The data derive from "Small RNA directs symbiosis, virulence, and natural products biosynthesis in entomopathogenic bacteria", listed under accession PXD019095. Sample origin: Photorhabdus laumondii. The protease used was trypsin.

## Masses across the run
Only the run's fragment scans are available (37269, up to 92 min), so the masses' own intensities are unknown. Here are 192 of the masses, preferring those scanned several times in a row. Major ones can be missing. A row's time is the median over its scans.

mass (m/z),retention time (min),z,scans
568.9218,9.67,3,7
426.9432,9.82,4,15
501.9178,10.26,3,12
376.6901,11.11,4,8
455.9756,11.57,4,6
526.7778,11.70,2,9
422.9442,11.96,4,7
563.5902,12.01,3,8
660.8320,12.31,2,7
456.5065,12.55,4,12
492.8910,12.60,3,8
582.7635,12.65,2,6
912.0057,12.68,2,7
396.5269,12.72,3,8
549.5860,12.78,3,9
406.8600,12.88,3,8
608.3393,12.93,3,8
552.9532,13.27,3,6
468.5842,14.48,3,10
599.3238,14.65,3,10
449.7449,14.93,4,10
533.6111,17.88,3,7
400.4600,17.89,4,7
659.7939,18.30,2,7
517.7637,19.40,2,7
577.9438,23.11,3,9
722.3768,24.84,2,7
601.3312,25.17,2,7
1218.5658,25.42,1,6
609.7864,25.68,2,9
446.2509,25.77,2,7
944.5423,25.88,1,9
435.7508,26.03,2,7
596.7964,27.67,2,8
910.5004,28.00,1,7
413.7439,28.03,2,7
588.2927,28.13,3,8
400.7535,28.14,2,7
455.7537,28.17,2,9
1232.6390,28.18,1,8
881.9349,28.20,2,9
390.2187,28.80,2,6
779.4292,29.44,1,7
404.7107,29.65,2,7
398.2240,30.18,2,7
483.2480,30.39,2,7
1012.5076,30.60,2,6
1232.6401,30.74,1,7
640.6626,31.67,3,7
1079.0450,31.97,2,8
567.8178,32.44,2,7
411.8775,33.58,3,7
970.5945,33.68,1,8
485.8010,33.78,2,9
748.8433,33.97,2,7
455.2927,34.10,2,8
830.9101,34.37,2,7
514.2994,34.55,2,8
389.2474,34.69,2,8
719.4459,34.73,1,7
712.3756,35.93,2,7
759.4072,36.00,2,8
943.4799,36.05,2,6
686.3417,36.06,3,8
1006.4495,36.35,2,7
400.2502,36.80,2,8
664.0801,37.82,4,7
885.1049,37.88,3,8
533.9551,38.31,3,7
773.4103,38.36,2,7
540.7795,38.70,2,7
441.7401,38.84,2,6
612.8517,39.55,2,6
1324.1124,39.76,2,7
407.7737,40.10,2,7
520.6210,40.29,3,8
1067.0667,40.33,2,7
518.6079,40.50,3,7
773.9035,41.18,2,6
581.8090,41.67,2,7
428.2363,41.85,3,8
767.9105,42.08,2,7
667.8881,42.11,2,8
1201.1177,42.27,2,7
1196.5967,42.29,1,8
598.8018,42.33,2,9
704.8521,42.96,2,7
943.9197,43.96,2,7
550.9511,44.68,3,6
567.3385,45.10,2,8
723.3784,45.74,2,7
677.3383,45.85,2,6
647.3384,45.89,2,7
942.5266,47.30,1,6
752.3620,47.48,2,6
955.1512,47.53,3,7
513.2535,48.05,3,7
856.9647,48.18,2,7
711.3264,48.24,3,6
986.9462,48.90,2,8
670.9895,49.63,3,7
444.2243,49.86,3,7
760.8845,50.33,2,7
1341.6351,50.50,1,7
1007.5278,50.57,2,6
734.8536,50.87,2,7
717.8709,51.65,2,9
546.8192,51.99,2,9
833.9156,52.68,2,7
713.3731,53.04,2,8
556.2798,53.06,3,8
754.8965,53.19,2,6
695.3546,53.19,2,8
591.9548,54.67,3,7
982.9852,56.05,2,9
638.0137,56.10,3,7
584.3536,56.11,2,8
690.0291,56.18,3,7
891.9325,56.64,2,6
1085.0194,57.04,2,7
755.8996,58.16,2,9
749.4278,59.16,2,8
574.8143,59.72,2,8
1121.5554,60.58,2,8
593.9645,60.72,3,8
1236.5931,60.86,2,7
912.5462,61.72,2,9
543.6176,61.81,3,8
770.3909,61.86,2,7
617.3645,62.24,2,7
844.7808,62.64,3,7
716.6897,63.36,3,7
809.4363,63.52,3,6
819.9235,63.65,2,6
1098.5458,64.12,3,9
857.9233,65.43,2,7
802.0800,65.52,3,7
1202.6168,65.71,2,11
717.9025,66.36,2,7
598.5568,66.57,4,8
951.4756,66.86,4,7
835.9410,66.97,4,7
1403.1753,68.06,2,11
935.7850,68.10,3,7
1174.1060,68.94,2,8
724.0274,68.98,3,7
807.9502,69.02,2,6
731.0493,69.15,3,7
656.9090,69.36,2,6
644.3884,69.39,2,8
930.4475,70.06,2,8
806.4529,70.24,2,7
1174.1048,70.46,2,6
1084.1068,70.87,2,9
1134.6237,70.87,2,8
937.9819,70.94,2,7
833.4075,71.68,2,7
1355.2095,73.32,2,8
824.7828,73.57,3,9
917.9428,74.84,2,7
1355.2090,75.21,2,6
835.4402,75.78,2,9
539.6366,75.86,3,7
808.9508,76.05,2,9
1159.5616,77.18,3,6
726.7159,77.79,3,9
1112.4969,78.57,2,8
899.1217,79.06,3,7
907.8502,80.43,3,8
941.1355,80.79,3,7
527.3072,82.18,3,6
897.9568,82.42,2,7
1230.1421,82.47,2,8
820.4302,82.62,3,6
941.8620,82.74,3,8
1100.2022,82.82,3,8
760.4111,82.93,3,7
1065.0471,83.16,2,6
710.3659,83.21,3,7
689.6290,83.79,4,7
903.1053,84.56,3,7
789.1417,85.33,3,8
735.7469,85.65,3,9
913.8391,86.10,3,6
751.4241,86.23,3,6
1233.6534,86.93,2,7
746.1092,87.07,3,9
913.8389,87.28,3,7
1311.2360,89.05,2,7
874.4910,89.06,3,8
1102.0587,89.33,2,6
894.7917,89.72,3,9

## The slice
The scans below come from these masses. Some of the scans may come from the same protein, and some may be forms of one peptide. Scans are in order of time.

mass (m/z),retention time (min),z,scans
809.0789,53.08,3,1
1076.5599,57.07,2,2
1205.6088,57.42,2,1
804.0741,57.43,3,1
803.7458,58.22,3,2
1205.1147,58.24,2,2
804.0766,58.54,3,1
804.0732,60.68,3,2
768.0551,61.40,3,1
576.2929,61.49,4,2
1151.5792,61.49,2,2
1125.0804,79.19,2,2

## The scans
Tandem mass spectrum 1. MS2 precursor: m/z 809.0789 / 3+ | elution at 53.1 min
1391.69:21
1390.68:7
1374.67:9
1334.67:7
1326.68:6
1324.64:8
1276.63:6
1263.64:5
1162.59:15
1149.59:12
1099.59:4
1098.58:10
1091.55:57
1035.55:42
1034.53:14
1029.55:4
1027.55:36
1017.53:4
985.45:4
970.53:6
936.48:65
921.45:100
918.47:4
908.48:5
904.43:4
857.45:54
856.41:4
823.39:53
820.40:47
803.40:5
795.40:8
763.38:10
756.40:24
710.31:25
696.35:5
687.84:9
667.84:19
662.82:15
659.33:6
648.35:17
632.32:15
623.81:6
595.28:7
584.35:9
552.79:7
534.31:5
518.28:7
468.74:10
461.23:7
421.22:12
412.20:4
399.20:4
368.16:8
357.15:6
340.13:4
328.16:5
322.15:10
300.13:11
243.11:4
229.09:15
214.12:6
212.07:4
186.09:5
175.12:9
Annotation:
921.45 → y8
936.48 → b9
1091.55 → y10
857.45 → y8-64
823.39 → b8
820.40 → y7
1035.55 → b10
1027.55 → y10-64
710.31 → b7
756.40 → y7-64
1391.69 → b14
667.84 → b13^2+
648.35 → y5
229.09 → int NN
1162.59 → y11
632.32 → b12^2+
1034.53 → y9
1149.59 → b11
421.22 → y3
300.13 → int NNA
1098.58 → y11-64
322.15 → y2
468.74 → b9^2+
763.38 → y6
1374.67 → b14-17
584.35 → y5-64
175.12 → y1
687.84 → b14-17^2+
795.40 → a8
368.16 → b3
1390.68 → y13
595.28 → b6
518.28 → b10^2+
1334.67 → b13
461.23 → y8^2+
214.12 → int VN
1276.63 → y12
970.53 → y9-64
623.81 → b12-17^2+
357.15 → int NNAG
659.33 → b13-17^2+
1326.68 → y13-64
186.09 → int NA
908.48 → a9
328.16 → int VNN
1263.64 → b12
534.31 → y4
696.35 → b14^2+
1029.55 → y20^2+
918.47 → b9-18
243.11 → int NAG
399.20 → int VNNA
904.43 → y8-17
412.20 → b8^2+
1099.59 → y11-64 13C
1017.53 → b10-18
Interpretation: TEHGGLDILVNNAGITGDNLVM(ox)R 99%

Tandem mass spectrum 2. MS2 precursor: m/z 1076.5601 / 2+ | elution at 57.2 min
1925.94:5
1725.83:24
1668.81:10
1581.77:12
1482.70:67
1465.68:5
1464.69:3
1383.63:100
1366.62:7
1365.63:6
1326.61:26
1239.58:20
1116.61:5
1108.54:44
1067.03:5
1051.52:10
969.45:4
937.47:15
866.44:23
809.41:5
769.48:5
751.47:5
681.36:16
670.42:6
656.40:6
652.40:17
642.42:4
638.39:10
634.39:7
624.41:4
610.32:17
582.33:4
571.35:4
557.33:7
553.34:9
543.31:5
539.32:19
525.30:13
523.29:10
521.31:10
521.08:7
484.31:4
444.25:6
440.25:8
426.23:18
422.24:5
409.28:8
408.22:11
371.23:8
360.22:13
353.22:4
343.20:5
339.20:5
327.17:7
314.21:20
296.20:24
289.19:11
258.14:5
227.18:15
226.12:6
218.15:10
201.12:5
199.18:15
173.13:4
Annotation:
1383.63 → y15
1482.70 → y16
1108.54 → y12
1326.61 → y14
296.20 → b3-18
1725.83 → y19
866.44 → y9
1239.58 → y13
314.21 → b3
652.40 → b7-18
610.32 → y6
681.36 → y7
937.47 → y10
227.18 → b2
199.18 → a2
360.22 → y4
1581.77 → y17
289.19 → y3
218.15 → y2
1668.81 → y18
1051.52 → y11
523.29 → y5
553.34 → b6-18
409.28 → b4-18
371.23 → int ISIG
1366.62 → y15-17
670.42 → b7
1365.63 → y15-18
809.41 → y8
201.12 → y2-17
343.20 → y4-17
258.14 → int SIG
1925.94 → y21
769.48 → b8
1465.68 → y16-17
751.47 → b8-18
484.31 → b5
642.42 → a7
571.35 → b6
1464.69 → y16-18
Interpretation: IISIGSVVGSMGNAGQASYAAAK 99%

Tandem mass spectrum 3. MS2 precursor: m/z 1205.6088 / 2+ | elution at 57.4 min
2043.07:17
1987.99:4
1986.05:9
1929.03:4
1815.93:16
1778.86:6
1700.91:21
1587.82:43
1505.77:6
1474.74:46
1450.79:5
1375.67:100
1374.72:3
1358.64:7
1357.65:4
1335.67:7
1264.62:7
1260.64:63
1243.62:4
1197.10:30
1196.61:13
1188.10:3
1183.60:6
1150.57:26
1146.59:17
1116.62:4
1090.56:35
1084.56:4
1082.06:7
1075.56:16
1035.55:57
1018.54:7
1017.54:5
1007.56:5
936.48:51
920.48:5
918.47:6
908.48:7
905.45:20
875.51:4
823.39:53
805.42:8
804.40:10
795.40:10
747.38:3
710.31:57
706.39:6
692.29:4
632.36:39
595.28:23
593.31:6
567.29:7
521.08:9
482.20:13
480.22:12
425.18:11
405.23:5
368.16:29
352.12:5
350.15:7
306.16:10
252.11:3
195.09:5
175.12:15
Compared with scan 1, this peptide measures about 15.01 Da lighter. The peaks in common include that scan's b3, b6, b7, b8, b9, b10 and y1. Shifted by that mass: scan 1's y13 to 1375.67.
Annotation:
1375.67 → y13
1260.64 → y12
1035.55 → b10
710.31 → b7
823.39 → b8
936.48 → b9
1474.74 → y14
1587.82 → y15
632.36 → y5
1090.56 → y21^2+
1197.10 → precursor-17^2+
368.16 → b3
1150.57 → b11
595.28 → b6
1700.91 → y16
905.45 → y8
2043.07 → y20
1146.59 → y11
1815.93 → y17
1075.56 → y10
175.12 → y1
482.20 → b5
1196.61 → precursor-18^2+
425.18 → b4
306.16 → y2
795.40 → b16-17^2+
804.40 → y7
1986.05 → y19
805.42 → y7 13C
1335.67 → b13
567.29 → a6
1264.62 → b12
1358.64 → y13-17
350.15 → b3-18
1082.06 → y21-17^2+
908.48 → a9
1018.54 → y9
1505.77 → b15
1778.86 → b18
918.47 → b9-18
405.23 → y3
1017.54 → b10-18
195.09 → int HG
1007.56 → a10
1929.03 → y18
692.29 → b7-18
1987.99 → b20-18
1243.62 → y12-17
1357.65 → y13-18
747.38 → y6
252.11 → int HGG
Interpretation: TEHGGLDILVN(deam)NAGITGDNLVMR 99%

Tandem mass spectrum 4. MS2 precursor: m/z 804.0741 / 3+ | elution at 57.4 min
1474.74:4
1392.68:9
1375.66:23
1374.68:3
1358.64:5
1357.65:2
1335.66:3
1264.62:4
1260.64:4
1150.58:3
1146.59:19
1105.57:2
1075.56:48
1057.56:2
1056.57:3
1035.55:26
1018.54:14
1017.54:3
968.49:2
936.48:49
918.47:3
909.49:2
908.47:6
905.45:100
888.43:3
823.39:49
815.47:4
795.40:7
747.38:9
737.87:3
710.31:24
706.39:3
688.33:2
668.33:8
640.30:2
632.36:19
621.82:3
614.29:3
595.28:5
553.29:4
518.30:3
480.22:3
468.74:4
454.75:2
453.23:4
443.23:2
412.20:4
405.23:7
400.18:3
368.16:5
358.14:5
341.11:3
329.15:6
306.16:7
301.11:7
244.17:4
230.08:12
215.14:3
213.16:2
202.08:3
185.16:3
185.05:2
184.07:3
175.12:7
Same neutral mass as scan 3, in a different charge state and at about the same time. The peaks in common include scan 3's y6, y8, y9, y10, y11, y12, y13 and y14.
Annotation:
905.45 → y8
936.48 → b9
823.39 → b8
1075.56 → y10
1035.55 → b10
710.31 → b7
1375.66 → y13
632.36 → y5
1146.59 → y11
1018.54 → y9
230.08 → int N(deam)N
747.38 → y6
1392.68 → b14
668.33 → b13^2+
306.16 → y2
301.11 → int N(deam)NA
405.23 → y3
795.40 → b16-17^2+
329.15 → int VN(deam)N
908.47 → y17^2+
595.28 → b6
368.16 → b3
1358.64 → y13-17
358.14 → int N(deam)NAG
468.74 → b9^2+
1260.64 → y12
1474.74 → y14
453.23 → y8^2+
1264.62 → b12
412.20 → b8^2+
202.08 → int N(deam)N-28
1150.58 → b11
918.47 → b9-18
400.18 → int VN(deam)NA
185.16 → int LV-28
888.43 → y8-17
1374.68 → b14-18
737.87 → y14^2+
1017.54 → b10-18
621.82 → y12-18^2+
215.14 → int IT
1335.66 → b13
1357.65 → y13-18
213.16 → int LV
688.33 → y13^2+
Interpretation: TEHGGLDILVN(deam)NAGITGDNLVMR 98%

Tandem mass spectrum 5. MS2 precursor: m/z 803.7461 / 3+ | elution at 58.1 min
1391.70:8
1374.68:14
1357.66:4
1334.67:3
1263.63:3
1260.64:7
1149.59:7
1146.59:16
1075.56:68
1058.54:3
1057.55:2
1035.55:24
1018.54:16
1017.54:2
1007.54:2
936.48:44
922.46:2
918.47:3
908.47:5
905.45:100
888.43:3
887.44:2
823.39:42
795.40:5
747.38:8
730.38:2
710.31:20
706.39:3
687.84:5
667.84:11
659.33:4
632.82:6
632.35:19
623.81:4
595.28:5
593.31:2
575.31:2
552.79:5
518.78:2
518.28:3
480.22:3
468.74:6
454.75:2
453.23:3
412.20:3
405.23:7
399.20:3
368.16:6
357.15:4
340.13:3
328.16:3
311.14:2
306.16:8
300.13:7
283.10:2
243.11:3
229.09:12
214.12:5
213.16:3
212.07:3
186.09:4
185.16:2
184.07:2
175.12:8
Compared with scan 4, the neutral mass is about 0.98 Da lighter. The peaks in common include that scan's y5, y6, y8, y8^2+, y9, y10, y11 and y12. Moved by the same mass, divided by the ion's charge: that scan's b11 to 1149.59, b12 to 1263.63, b13 to 1334.67, b13^2+ to 667.84, b14 to 1391.70.
Annotation:
905.45 → y8
1075.56 → y10
936.48 → b9
823.39 → b8
1035.55 → b10
710.31 → b7
632.35 → y5
1146.59 → y11
1018.54 → y9
1374.68 → y13
229.09 → int NN
667.84 → b13^2+
306.16 → y2
1391.70 → b14
747.38 → y6
175.12 → y1
1149.59 → b11
1260.64 → y12
405.23 → y3
300.13 → int NNA
468.74 → b9^2+
368.16 → b3
908.47 → a9
795.40 → a8
595.28 → b6
214.12 → int VN
687.84 → y13^2+
1357.66 → y13-17
623.81 → b12-17^2+
357.15 → int NNAG
186.09 → int NA
659.33 → b13-17^2+
453.23 → y8^2+
328.16 → int VNN
918.47 → b9-18
412.20 → b8^2+
1263.63 → b12
399.20 → int VNNA
1334.67 → b13
243.11 → int NAG
888.43 → y8-17
1058.54 → y10-18 13C
213.16 → int LV
1007.54 → a10
185.16 → int LV-28
1017.54 → b10-18
887.44 → y8-18
1057.55 → y10-18
Interpretation: TEHGGLDILVNNAGITGDNLVMR 99%

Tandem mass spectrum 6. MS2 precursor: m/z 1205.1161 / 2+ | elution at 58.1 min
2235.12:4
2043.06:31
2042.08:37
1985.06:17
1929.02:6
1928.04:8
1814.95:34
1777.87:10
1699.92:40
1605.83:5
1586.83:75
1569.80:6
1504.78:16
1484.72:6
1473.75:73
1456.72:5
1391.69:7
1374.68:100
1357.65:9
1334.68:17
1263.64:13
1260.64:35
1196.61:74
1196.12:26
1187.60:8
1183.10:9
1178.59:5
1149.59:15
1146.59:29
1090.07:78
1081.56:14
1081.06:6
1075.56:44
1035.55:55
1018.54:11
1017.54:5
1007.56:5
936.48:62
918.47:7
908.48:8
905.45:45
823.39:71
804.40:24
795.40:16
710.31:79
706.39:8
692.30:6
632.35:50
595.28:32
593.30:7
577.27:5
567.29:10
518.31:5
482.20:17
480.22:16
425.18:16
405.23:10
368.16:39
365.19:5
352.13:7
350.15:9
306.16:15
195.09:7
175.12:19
The same neutral mass as scan 5, in a different charge state and at about the same time. Recurring here: scan 5's y3, y5, y8, y9, y10, y11, y12 and y13.
Annotation:
1374.68 → y13
710.31 → b7
1090.07 → y21^2+
1586.83 → y15
1196.61 → precursor-17^2+
1473.75 → y14
823.39 → b8
936.48 → b9
1035.55 → b10
632.35 → y5
905.45 → y8
1075.56 → y10
1699.92 → y16
368.16 → b3
2042.08 → y20
1260.64 → y12
1814.95 → y17
595.28 → b6
2043.06 → y20 13C
1146.59 → y11
804.40 → y7
175.12 → y1
1985.06 → y19
1334.68 → b13
482.20 → b5
795.40 → a8
1504.78 → b15
425.18 → b4
306.16 → y2
1149.59 → b11
1081.56 → y21-17^2+
1263.64 → b12
1018.54 → y9
1777.87 → b18
405.23 → y3
567.29 → a6
1357.65 → y13-17
350.15 → b3-18
908.48 → a9
1928.04 → y18
1391.69 → b14
918.47 → b9-18
195.09 → int HG
1569.80 → y15-17
1081.06 → y21-18^2+
1929.02 → y18 13C
692.30 → b7-18
1017.54 → b10-18
577.27 → b6-18
1605.83 → b16
1007.56 → a10
365.19 → int HGGL
1456.72 → y14-17
518.31 → y4
2235.12 → b22
Interpretation: TEHGGLDILVNNAGITGDNLVMR 99%

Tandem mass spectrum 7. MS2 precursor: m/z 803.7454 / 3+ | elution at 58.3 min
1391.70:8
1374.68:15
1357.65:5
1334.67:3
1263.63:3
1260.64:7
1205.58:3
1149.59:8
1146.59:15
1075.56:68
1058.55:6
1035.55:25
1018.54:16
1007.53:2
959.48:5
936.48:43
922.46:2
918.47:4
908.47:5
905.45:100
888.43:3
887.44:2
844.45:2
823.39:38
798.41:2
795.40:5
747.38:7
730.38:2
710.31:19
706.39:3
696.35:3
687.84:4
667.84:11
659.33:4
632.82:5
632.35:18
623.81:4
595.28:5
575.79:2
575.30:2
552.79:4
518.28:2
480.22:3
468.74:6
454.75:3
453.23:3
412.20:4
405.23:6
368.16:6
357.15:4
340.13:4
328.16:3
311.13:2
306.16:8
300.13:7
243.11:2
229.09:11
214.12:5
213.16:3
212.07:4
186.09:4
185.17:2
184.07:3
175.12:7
The same precursor as scan 5 and at about the same time. The peaks in common include that scan's y8, y8^2+, y9, y10, y11, y12, y13 and y13^2+.
Annotation:
905.45 → y8
1075.56 → y10
936.48 → b9
823.39 → b8
1035.55 → b10
710.31 → b7
632.35 → y5
1018.54 → y9
1146.59 → y11
1374.68 → y13
667.84 → b13^2+
229.09 → int NN
1391.70 → b14
1149.59 → b11
306.16 → y2
300.13 → int NNA
175.12 → y1
1260.64 → y12
747.38 → y6
468.74 → b9^2+
368.16 → b3
405.23 → y3
1357.65 → y13-17
214.12 → int VN
595.28 → b6
795.40 → a8
908.47 → a9
357.15 → int NNAG
659.33 → b13-17^2+
186.09 → int NA
918.47 → b9-18
623.81 → b12-17^2+
687.84 → y13^2+
412.20 → b8^2+
328.16 → int VNN
453.23 → y8^2+
1263.63 → b12
1334.67 → b13
213.16 → int LV
696.35 → b14^2+
888.43 → y8-17
575.30 → b11^2+
887.44 → y8-18
243.11 → int NAG
185.17 → int LV-28
575.79 → b11^2+ 13C
518.28 → b10^2+
Interpretation: TEHGGLDILVNNAGITGDNLVMR 99%

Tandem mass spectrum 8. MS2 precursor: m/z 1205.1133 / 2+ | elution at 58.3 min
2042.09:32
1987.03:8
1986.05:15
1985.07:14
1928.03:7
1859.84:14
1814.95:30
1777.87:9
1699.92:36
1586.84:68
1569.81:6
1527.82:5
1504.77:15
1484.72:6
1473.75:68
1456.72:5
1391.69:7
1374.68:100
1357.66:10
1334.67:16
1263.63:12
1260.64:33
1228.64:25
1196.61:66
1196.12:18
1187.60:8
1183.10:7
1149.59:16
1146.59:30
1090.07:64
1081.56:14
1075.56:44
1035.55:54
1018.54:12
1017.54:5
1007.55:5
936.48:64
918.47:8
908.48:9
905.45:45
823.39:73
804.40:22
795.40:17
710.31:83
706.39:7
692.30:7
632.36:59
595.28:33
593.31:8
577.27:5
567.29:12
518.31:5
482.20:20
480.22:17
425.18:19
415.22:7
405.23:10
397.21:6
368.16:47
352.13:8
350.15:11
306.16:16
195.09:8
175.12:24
Same neutral mass as scan 7, in a different charge state and at about the same time. Shared peaks include scan 7's y3, y5, y8, y9, y10, y11, y12 and y13.
Annotation:
1374.68 → y13
710.31 → b7
823.39 → b8
1586.84 → y15
1473.75 → y14
1196.61 → precursor-17^2+
936.48 → b9
1090.07 → y21^2+
632.36 → y5
1035.55 → b10
368.16 → b3
905.45 → y8
1075.56 → y10
1699.92 → y16
595.28 → b6
1260.64 → y12
1814.95 → y17
1146.59 → y11
175.12 → y1
804.40 → y7
482.20 → b5
425.18 → b4
795.40 → a8
1334.67 → b13
306.16 → y2
1149.59 → b11
1504.77 → b15
1081.56 → y21-17^2+
1018.54 → y9
1263.63 → b12
567.29 → a6
350.15 → b3-18
405.23 → y3
1357.66 → y13-17
1777.87 → b18
908.48 → a9
918.47 → b9-18
195.09 → int HG
1928.03 → y18
692.30 → b7-18
1391.69 → b14
1569.81 → y15-17
1456.72 → y14-17
1017.54 → b10-18
1007.55 → a10
577.27 → b6-18
518.31 → y4
Interpretation: TEHGGLDILVNNAGITGDNLVMR 99%

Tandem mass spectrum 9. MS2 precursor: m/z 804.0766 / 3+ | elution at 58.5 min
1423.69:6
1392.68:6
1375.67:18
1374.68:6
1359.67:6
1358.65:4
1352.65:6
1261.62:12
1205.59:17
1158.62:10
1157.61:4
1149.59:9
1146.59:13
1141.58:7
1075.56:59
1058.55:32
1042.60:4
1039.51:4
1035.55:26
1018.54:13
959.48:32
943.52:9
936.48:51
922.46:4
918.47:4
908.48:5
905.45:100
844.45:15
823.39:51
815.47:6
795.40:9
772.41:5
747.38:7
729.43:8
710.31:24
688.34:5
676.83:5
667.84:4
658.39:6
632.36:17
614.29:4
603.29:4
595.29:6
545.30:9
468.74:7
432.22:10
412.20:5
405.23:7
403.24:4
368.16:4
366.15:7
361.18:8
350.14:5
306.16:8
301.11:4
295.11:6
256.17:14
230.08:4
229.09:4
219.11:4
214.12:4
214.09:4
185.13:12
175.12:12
Same neutral mass as scan 3, in a different charge state. A modification may sit on another residue here, which would move the fragments between the two sites. Recurring here: that scan's y3, y5, y6, y8, y9, y10, y11 and y13.
Annotation:
905.45 → y8
1075.56 → y10
936.48 → b9
823.39 → b8
1035.55 → b10
710.31 → b7
1375.67 → y13
632.36 → y5
1018.54 → y9
1146.59 → y11
1261.62 → y12
175.12 → y1
1149.59 → b11
795.40 → b16-17^2+
306.16 → y2
747.38 → y6
468.74 → b9^2+
405.23 → y3
1392.68 → b14
595.29 → b6
908.48 → y17^2+
688.34 → y13^2+
412.20 → b8^2+
368.16 → b3
214.12 → int VN
230.08 → int NN(deam)
1358.65 → y13-17
918.47 → b9-18
301.11 → int NN(deam)A
Interpretation: TEHGGLDILVNN(deam)AGITGDNLVMR 90%; else TEHGGLDILVNNAGITGDNLVMR with an M+1 precursor 5%
A deamidated peptide is hard to tell from a heavier isotope of the unmodified one.

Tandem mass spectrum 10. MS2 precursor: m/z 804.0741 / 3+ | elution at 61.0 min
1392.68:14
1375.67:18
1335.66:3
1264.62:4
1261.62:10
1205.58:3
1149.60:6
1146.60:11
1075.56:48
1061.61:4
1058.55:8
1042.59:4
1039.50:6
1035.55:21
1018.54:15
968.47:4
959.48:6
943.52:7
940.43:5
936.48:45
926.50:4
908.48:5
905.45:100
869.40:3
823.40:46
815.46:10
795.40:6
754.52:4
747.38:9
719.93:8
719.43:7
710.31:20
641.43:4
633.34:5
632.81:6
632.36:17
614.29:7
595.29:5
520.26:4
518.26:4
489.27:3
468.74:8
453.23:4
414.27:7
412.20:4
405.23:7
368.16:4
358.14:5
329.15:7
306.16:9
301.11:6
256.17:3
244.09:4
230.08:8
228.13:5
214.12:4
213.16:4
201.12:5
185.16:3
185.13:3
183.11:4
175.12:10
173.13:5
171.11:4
Same precursor as scan 4, but 4 min later. A modification may sit on another residue here, which would move the fragments between the two sites. The peaks in common include scan 4's y5, y6, y8, y8^2+, y9, y10, y11 and y13.
Annotation:
905.45 → y8
1075.56 → y10
823.40 → b8
936.48 → b9
1035.55 → b10
710.31 → b7
1375.67 → y13
632.36 → y5
1018.54 → y9
1392.68 → b14
1146.60 → y11
175.12 → y1
1261.62 → y12
747.38 → y6
306.16 → y2
468.74 → b9^2+
230.08 → int NN(deam)
329.15 → int VNN(deam)
405.23 → y3
795.40 → b16-17^2+
1149.60 → b11
632.81 → b12^2+
301.11 → int NN(deam)A
595.29 → b6
358.14 → int NN(deam)AG
908.48 → a9
228.13 → int NL
214.12 → int VN
171.11 → int GL
1264.62 → b12
368.16 → b3
412.20 → b8^2+
453.23 → y8^2+
244.09 → int N(deam)AG
213.16 → int LV
185.16 → int LV-28
1335.66 → b13
Interpretation: TEHGGLDILVNN(deam)AGITGDNLVMR 98%

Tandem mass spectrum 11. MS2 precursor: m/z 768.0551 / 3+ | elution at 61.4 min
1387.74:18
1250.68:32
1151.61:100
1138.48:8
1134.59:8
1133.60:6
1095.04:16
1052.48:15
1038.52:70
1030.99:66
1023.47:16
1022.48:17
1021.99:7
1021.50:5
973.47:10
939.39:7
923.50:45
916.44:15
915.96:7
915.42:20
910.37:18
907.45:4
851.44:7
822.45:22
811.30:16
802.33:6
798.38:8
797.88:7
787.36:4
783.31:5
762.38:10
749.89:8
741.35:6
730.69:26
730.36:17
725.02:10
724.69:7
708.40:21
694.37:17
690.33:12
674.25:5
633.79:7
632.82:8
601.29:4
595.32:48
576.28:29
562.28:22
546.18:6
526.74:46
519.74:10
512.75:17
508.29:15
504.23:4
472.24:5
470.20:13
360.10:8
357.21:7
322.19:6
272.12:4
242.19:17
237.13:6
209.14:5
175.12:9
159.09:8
Annotation:
1151.61 → y10
1038.52 → y9
1030.99 → y17^2+
595.32 → y5
526.74 → b8^2+
923.50 → y8
1250.68 → y11
576.28 → b9^2+
730.69 → y18^3+ 13C
822.45 → y7
708.40 → y6
915.42 → b7
1387.74 → y12
730.36 → y18^3+
242.19 → b2
694.37 → y12^2+
1022.48 → y17-17^2+
1095.04 → y18^2+
916.44 → b7 13C
1052.48 → b8
508.29 → y4
690.33 → b11^2+
973.47 → y16^2+
762.38 → precursor-17^3+
175.12 → y1
360.10 → int DDE
159.09 → imm W
798.38 → b13^2+ 13C
1134.59 → y10-17
632.82 → b10^2+
749.89 → y13-17^2+
915.96 → y15^2+
1021.99 → y17-18^2+
797.88 → b13^2+
357.21 → b3
851.44 → y14^2+
546.18 → int DDEW
322.19 → y2
237.13 → int HV
1133.60 → y10-18
472.24 → b4
209.14 → int HV-28
1021.50 → y9-17
601.29 → b5
907.45 → y15-17^2+
787.36 → b6
Interpretation: IKDDEWQHVIDTNLSSVFR 99%

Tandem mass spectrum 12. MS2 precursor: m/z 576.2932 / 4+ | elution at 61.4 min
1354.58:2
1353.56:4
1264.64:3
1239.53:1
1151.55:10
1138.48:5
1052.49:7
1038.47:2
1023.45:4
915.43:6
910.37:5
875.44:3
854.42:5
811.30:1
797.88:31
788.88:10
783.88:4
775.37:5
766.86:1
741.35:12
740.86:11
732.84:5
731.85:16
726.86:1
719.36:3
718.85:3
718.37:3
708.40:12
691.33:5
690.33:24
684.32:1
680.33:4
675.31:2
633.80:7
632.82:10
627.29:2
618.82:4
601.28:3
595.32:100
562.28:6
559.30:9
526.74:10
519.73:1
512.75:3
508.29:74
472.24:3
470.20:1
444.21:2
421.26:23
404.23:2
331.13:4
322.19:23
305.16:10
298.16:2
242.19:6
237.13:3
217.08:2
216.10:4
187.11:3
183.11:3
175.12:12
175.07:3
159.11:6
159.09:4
The same neutral mass as scan 11, in a different charge state and at about the same time. The peaks in common include that scan's b10^2+, b11^2+, b13^2+, y1, y2, y4, y5 and y6.
Annotation:
595.32 → y5
508.29 → y4
797.88 → b13^2+
690.33 → b11^2+
421.26 → y3
322.19 → y2
731.85 → b12-18^2+
708.40 → y6
741.35 → b12^2+ 13C
175.12 → y1
740.86 → b12^2+
526.74 → b8^2+
632.82 → b10^2+
1151.55 → b9
305.16 → y2-17
788.88 → b13-18^2+
1052.49 → b8
242.19 → b2
159.11 → int SV-28
915.43 → b7
854.42 → b14^2+
159.09 → imm W
331.13 → int DTN
216.10 → int TN
237.13 → int HV
1264.64 → b10
472.24 → b4
187.11 → int SV
601.28 → b5
175.07 → int SS
444.21 → int IDTN
298.16 → y5^2+
217.08 → int DT
404.23 → y3-17
Interpretation: IKDDEWQHVIDTNLSSVFR 99%

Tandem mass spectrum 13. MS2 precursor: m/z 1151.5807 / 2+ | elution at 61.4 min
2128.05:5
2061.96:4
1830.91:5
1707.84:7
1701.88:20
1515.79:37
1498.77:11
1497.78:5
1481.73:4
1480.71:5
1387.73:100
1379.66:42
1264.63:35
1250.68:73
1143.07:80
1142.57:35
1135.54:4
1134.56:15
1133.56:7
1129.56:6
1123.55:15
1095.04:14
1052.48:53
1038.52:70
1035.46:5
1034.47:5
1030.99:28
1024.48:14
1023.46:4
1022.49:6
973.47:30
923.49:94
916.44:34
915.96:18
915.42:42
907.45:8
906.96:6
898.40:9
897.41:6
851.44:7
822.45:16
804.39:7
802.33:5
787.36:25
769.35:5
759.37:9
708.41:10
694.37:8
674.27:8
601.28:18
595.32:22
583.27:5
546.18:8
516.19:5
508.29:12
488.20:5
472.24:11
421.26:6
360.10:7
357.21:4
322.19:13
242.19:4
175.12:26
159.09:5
Same neutral mass as scan 12, in a different charge state and at about the same time. Recurring here: scan 12's b8, b10, y1, y2, y3, y4, y5 and y6.
Annotation:
1387.73 → y12
923.49 → y8
1143.07 → precursor-17^2+
1250.68 → y11
1038.52 → y9
1052.48 → b8
915.42 → b7
1379.66 → b11
1515.79 → y13
1264.63 → b10
1142.57 → precursor-18^2+
973.47 → y16^2+
1030.99 → y17^2+
175.12 → y1
787.36 → b6
595.32 → y5
1701.88 → y14
915.96 → y15^2+
601.28 → b5
822.45 → y7
1024.48 → a8
1095.04 → y18^2+
322.19 → y2
508.29 → y4
1498.77 → y13-17
472.24 → b4
708.41 → y6
898.40 → b7-17
759.37 → a6
694.37 → y12^2+
907.45 → y15-17^2+
546.18 → int DDEW
360.10 → int DDE
1707.84 → b14
851.44 → y14^2+
897.41 → b7-18
906.96 → y15-18^2+
421.26 → y3
488.20 → int KDDE
1480.71 → b12
1830.91 → y15
159.09 → imm W
1035.46 → b8-17
769.35 → b6-18
2128.05 → b18
1034.47 → b8-18
1497.78 → y13-18
583.27 → b5-18
242.19 → b2
1481.73 → b12 13C
357.21 → b3
Interpretation: IKDDEWQHVIDTNLSSVFR 99%

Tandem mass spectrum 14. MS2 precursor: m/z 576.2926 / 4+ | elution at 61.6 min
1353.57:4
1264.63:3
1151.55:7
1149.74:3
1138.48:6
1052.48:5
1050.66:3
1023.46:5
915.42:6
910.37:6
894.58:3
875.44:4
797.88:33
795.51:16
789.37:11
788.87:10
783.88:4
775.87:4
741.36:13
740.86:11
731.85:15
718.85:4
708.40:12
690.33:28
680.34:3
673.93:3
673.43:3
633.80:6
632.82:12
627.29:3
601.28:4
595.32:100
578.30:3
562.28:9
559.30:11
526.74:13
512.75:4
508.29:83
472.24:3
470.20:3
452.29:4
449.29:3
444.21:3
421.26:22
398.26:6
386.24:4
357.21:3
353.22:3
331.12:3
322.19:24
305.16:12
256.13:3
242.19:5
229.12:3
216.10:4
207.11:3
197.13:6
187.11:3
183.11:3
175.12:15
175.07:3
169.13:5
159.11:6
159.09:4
Same neutral mass as scan 11, at another charge and at about the same time. The peaks in common include that scan's b10^2+, b11^2+, b13^2+, y1, y2, y4, y5 and y6.
Annotation:
595.32 → y5
508.29 → y4
797.88 → b13^2+
690.33 → b11^2+
322.19 → y2
421.26 → y3
175.12 → y1
731.85 → b12-18^2+
526.74 → b8^2+
741.36 → b12^2+ 13C
305.16 → y2-17
632.82 → b10^2+
708.40 → y6
740.86 → b12^2+
789.37 → b13-17^2+
788.87 → b13-18^2+
1151.55 → b9
915.42 → b7
159.11 → int SV-28
242.19 → b2
1052.48 → b8
159.09 → imm W
601.28 → b5
216.10 → int TN
472.24 → b4
578.30 → y5-17
331.12 → int DTN
357.21 → b3
229.12 → int ID
187.11 → int SV
444.21 → int IDTN
175.07 → int SS
1264.63 → b10
Interpretation: IKDDEWQHVIDTNLSSVFR 99%

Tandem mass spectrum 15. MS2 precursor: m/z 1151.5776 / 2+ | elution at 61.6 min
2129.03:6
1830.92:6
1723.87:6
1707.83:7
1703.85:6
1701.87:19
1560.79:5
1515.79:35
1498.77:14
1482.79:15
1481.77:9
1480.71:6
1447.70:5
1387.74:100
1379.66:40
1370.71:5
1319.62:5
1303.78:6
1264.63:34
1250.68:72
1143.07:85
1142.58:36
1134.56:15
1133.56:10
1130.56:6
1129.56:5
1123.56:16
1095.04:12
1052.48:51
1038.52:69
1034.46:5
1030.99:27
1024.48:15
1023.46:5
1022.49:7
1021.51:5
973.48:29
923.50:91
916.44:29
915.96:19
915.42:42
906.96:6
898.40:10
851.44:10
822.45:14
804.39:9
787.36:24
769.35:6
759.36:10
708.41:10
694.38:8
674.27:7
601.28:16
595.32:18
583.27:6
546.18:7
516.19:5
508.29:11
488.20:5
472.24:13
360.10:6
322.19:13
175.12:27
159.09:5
The same neutral mass as scan 14, at another charge and at about the same time. Recurring here: scan 14's b7, b8, b10, y1, y2, y4, y5 and y6.
Annotation:
1387.74 → y12
923.50 → y8
1143.07 → precursor-17^2+
1250.68 → y11
1038.52 → y9
1052.48 → b8
915.42 → b7
1379.66 → b11
1142.58 → precursor-18^2+
1515.79 → y13
1264.63 → b10
973.48 → y16^2+
175.12 → y1
1030.99 → y17^2+
787.36 → b6
1701.87 → y14
915.96 → y15^2+
595.32 → y5
601.28 → b5
1024.48 → a8
822.45 → y7
1498.77 → y13-17
322.19 → y2
472.24 → b4
1095.04 → y18^2+
508.29 → y4
898.40 → b7-17
708.41 → y6
851.44 → y14^2+
759.36 → a6
694.38 → y12^2+
1707.83 → b14
546.18 → int DDEW
1830.92 → y15
360.10 → int DDE
906.96 → y15-18^2+
1480.71 → b12
769.35 → b6-18
583.27 → b5-18
488.20 → int KDDE
1034.46 → b8-18
1370.71 → y12-17
159.09 → imm W
Interpretation: IKDDEWQHVIDTNLSSVFR 99%

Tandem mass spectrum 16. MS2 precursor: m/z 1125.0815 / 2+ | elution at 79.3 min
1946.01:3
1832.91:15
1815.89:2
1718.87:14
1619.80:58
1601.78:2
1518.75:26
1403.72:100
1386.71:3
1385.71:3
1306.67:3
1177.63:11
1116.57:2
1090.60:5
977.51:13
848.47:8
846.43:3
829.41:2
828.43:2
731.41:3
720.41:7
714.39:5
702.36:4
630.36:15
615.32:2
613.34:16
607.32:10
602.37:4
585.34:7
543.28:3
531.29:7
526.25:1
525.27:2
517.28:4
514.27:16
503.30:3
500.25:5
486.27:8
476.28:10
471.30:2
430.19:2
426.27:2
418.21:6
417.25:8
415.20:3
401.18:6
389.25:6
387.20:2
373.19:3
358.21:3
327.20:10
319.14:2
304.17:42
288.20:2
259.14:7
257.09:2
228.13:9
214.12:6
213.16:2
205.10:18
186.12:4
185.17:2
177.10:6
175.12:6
Annotation:
1403.72 → y12
1619.80 → y14
304.17 → b3
1518.75 → y13
205.10 → b2
613.34 → b6-17
514.27 → b5-17
1832.91 → y16
630.36 → b6
1718.87 → y15
977.51 → y8
1177.63 → y10
476.28 → y4
327.20 → int VLN
607.32 → y5
228.13 → int LN
848.47 → y7
417.25 → b4
531.29 → b5
720.41 → y6
177.10 → a2
214.12 → int NV
389.25 → y3
175.12 → y1
1090.60 → y9
714.39 → b7-17
702.36 → y12^2+
186.12 → int NV-28
602.37 → a6
1306.67 → y11
373.19 → int QLM
1386.71 → y12-17
1946.01 → y17
846.43 → b8
731.41 → b7
1385.71 → y12-18
503.30 → a5
829.41 → b8-17
288.20 → y2
430.19 → int NVTD
1815.89 → y16-17
426.27 → int VLNV
1601.78 → y14-18
828.43 → b8-18
1116.57 → precursor-17^2+
213.16 → int VL
185.17 → int VL-28
Interpretation: GFVLNVTDPESIEQLMSTIR 99%

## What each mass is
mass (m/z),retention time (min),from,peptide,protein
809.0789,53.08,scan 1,TEHGGLDILVNNAGITGDNLVM(ox)R,fabG
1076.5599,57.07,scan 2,IISIGSVVGSMGNAGQASYAAAK,fabG
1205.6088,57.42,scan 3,TEHGGLDILVN(deam)NAGITGDNLVMR,fabG
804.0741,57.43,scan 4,TEHGGLDILVN(deam)NAGITGDNLVMR,fabG
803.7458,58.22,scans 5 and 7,TEHGGLDILVNNAGITGDNLVMR,fabG
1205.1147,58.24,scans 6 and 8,TEHGGLDILVNNAGITGDNLVMR,fabG
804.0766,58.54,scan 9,TEHGGLDILVNN(deam)AGITGDNLVMR,fabG
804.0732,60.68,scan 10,TEHGGLDILVNN(deam)AGITGDNLVMR,fabG
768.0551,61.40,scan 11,IKDDEWQHVIDTNLSSVFR,fabG
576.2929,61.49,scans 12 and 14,IKDDEWQHVIDTNLSSVFR,fabG
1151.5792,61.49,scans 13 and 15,IKDDEWQHVIDTNLSSVFR,fabG
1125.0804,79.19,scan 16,GFVLNVTDPESIEQLMSTIR,fabG

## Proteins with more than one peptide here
- Scans 1, 2, 3, 4, 5, 6, 7, 8, 9, 10, 11, 12, 13, 14, 15 and 16: 4 peptides of 3-oxoacyl-[acyl-carrier-protein] reductase (fabG, A0A6L9JFR1). These scans cover residues 55-116 and 133-155 of its 244 residues.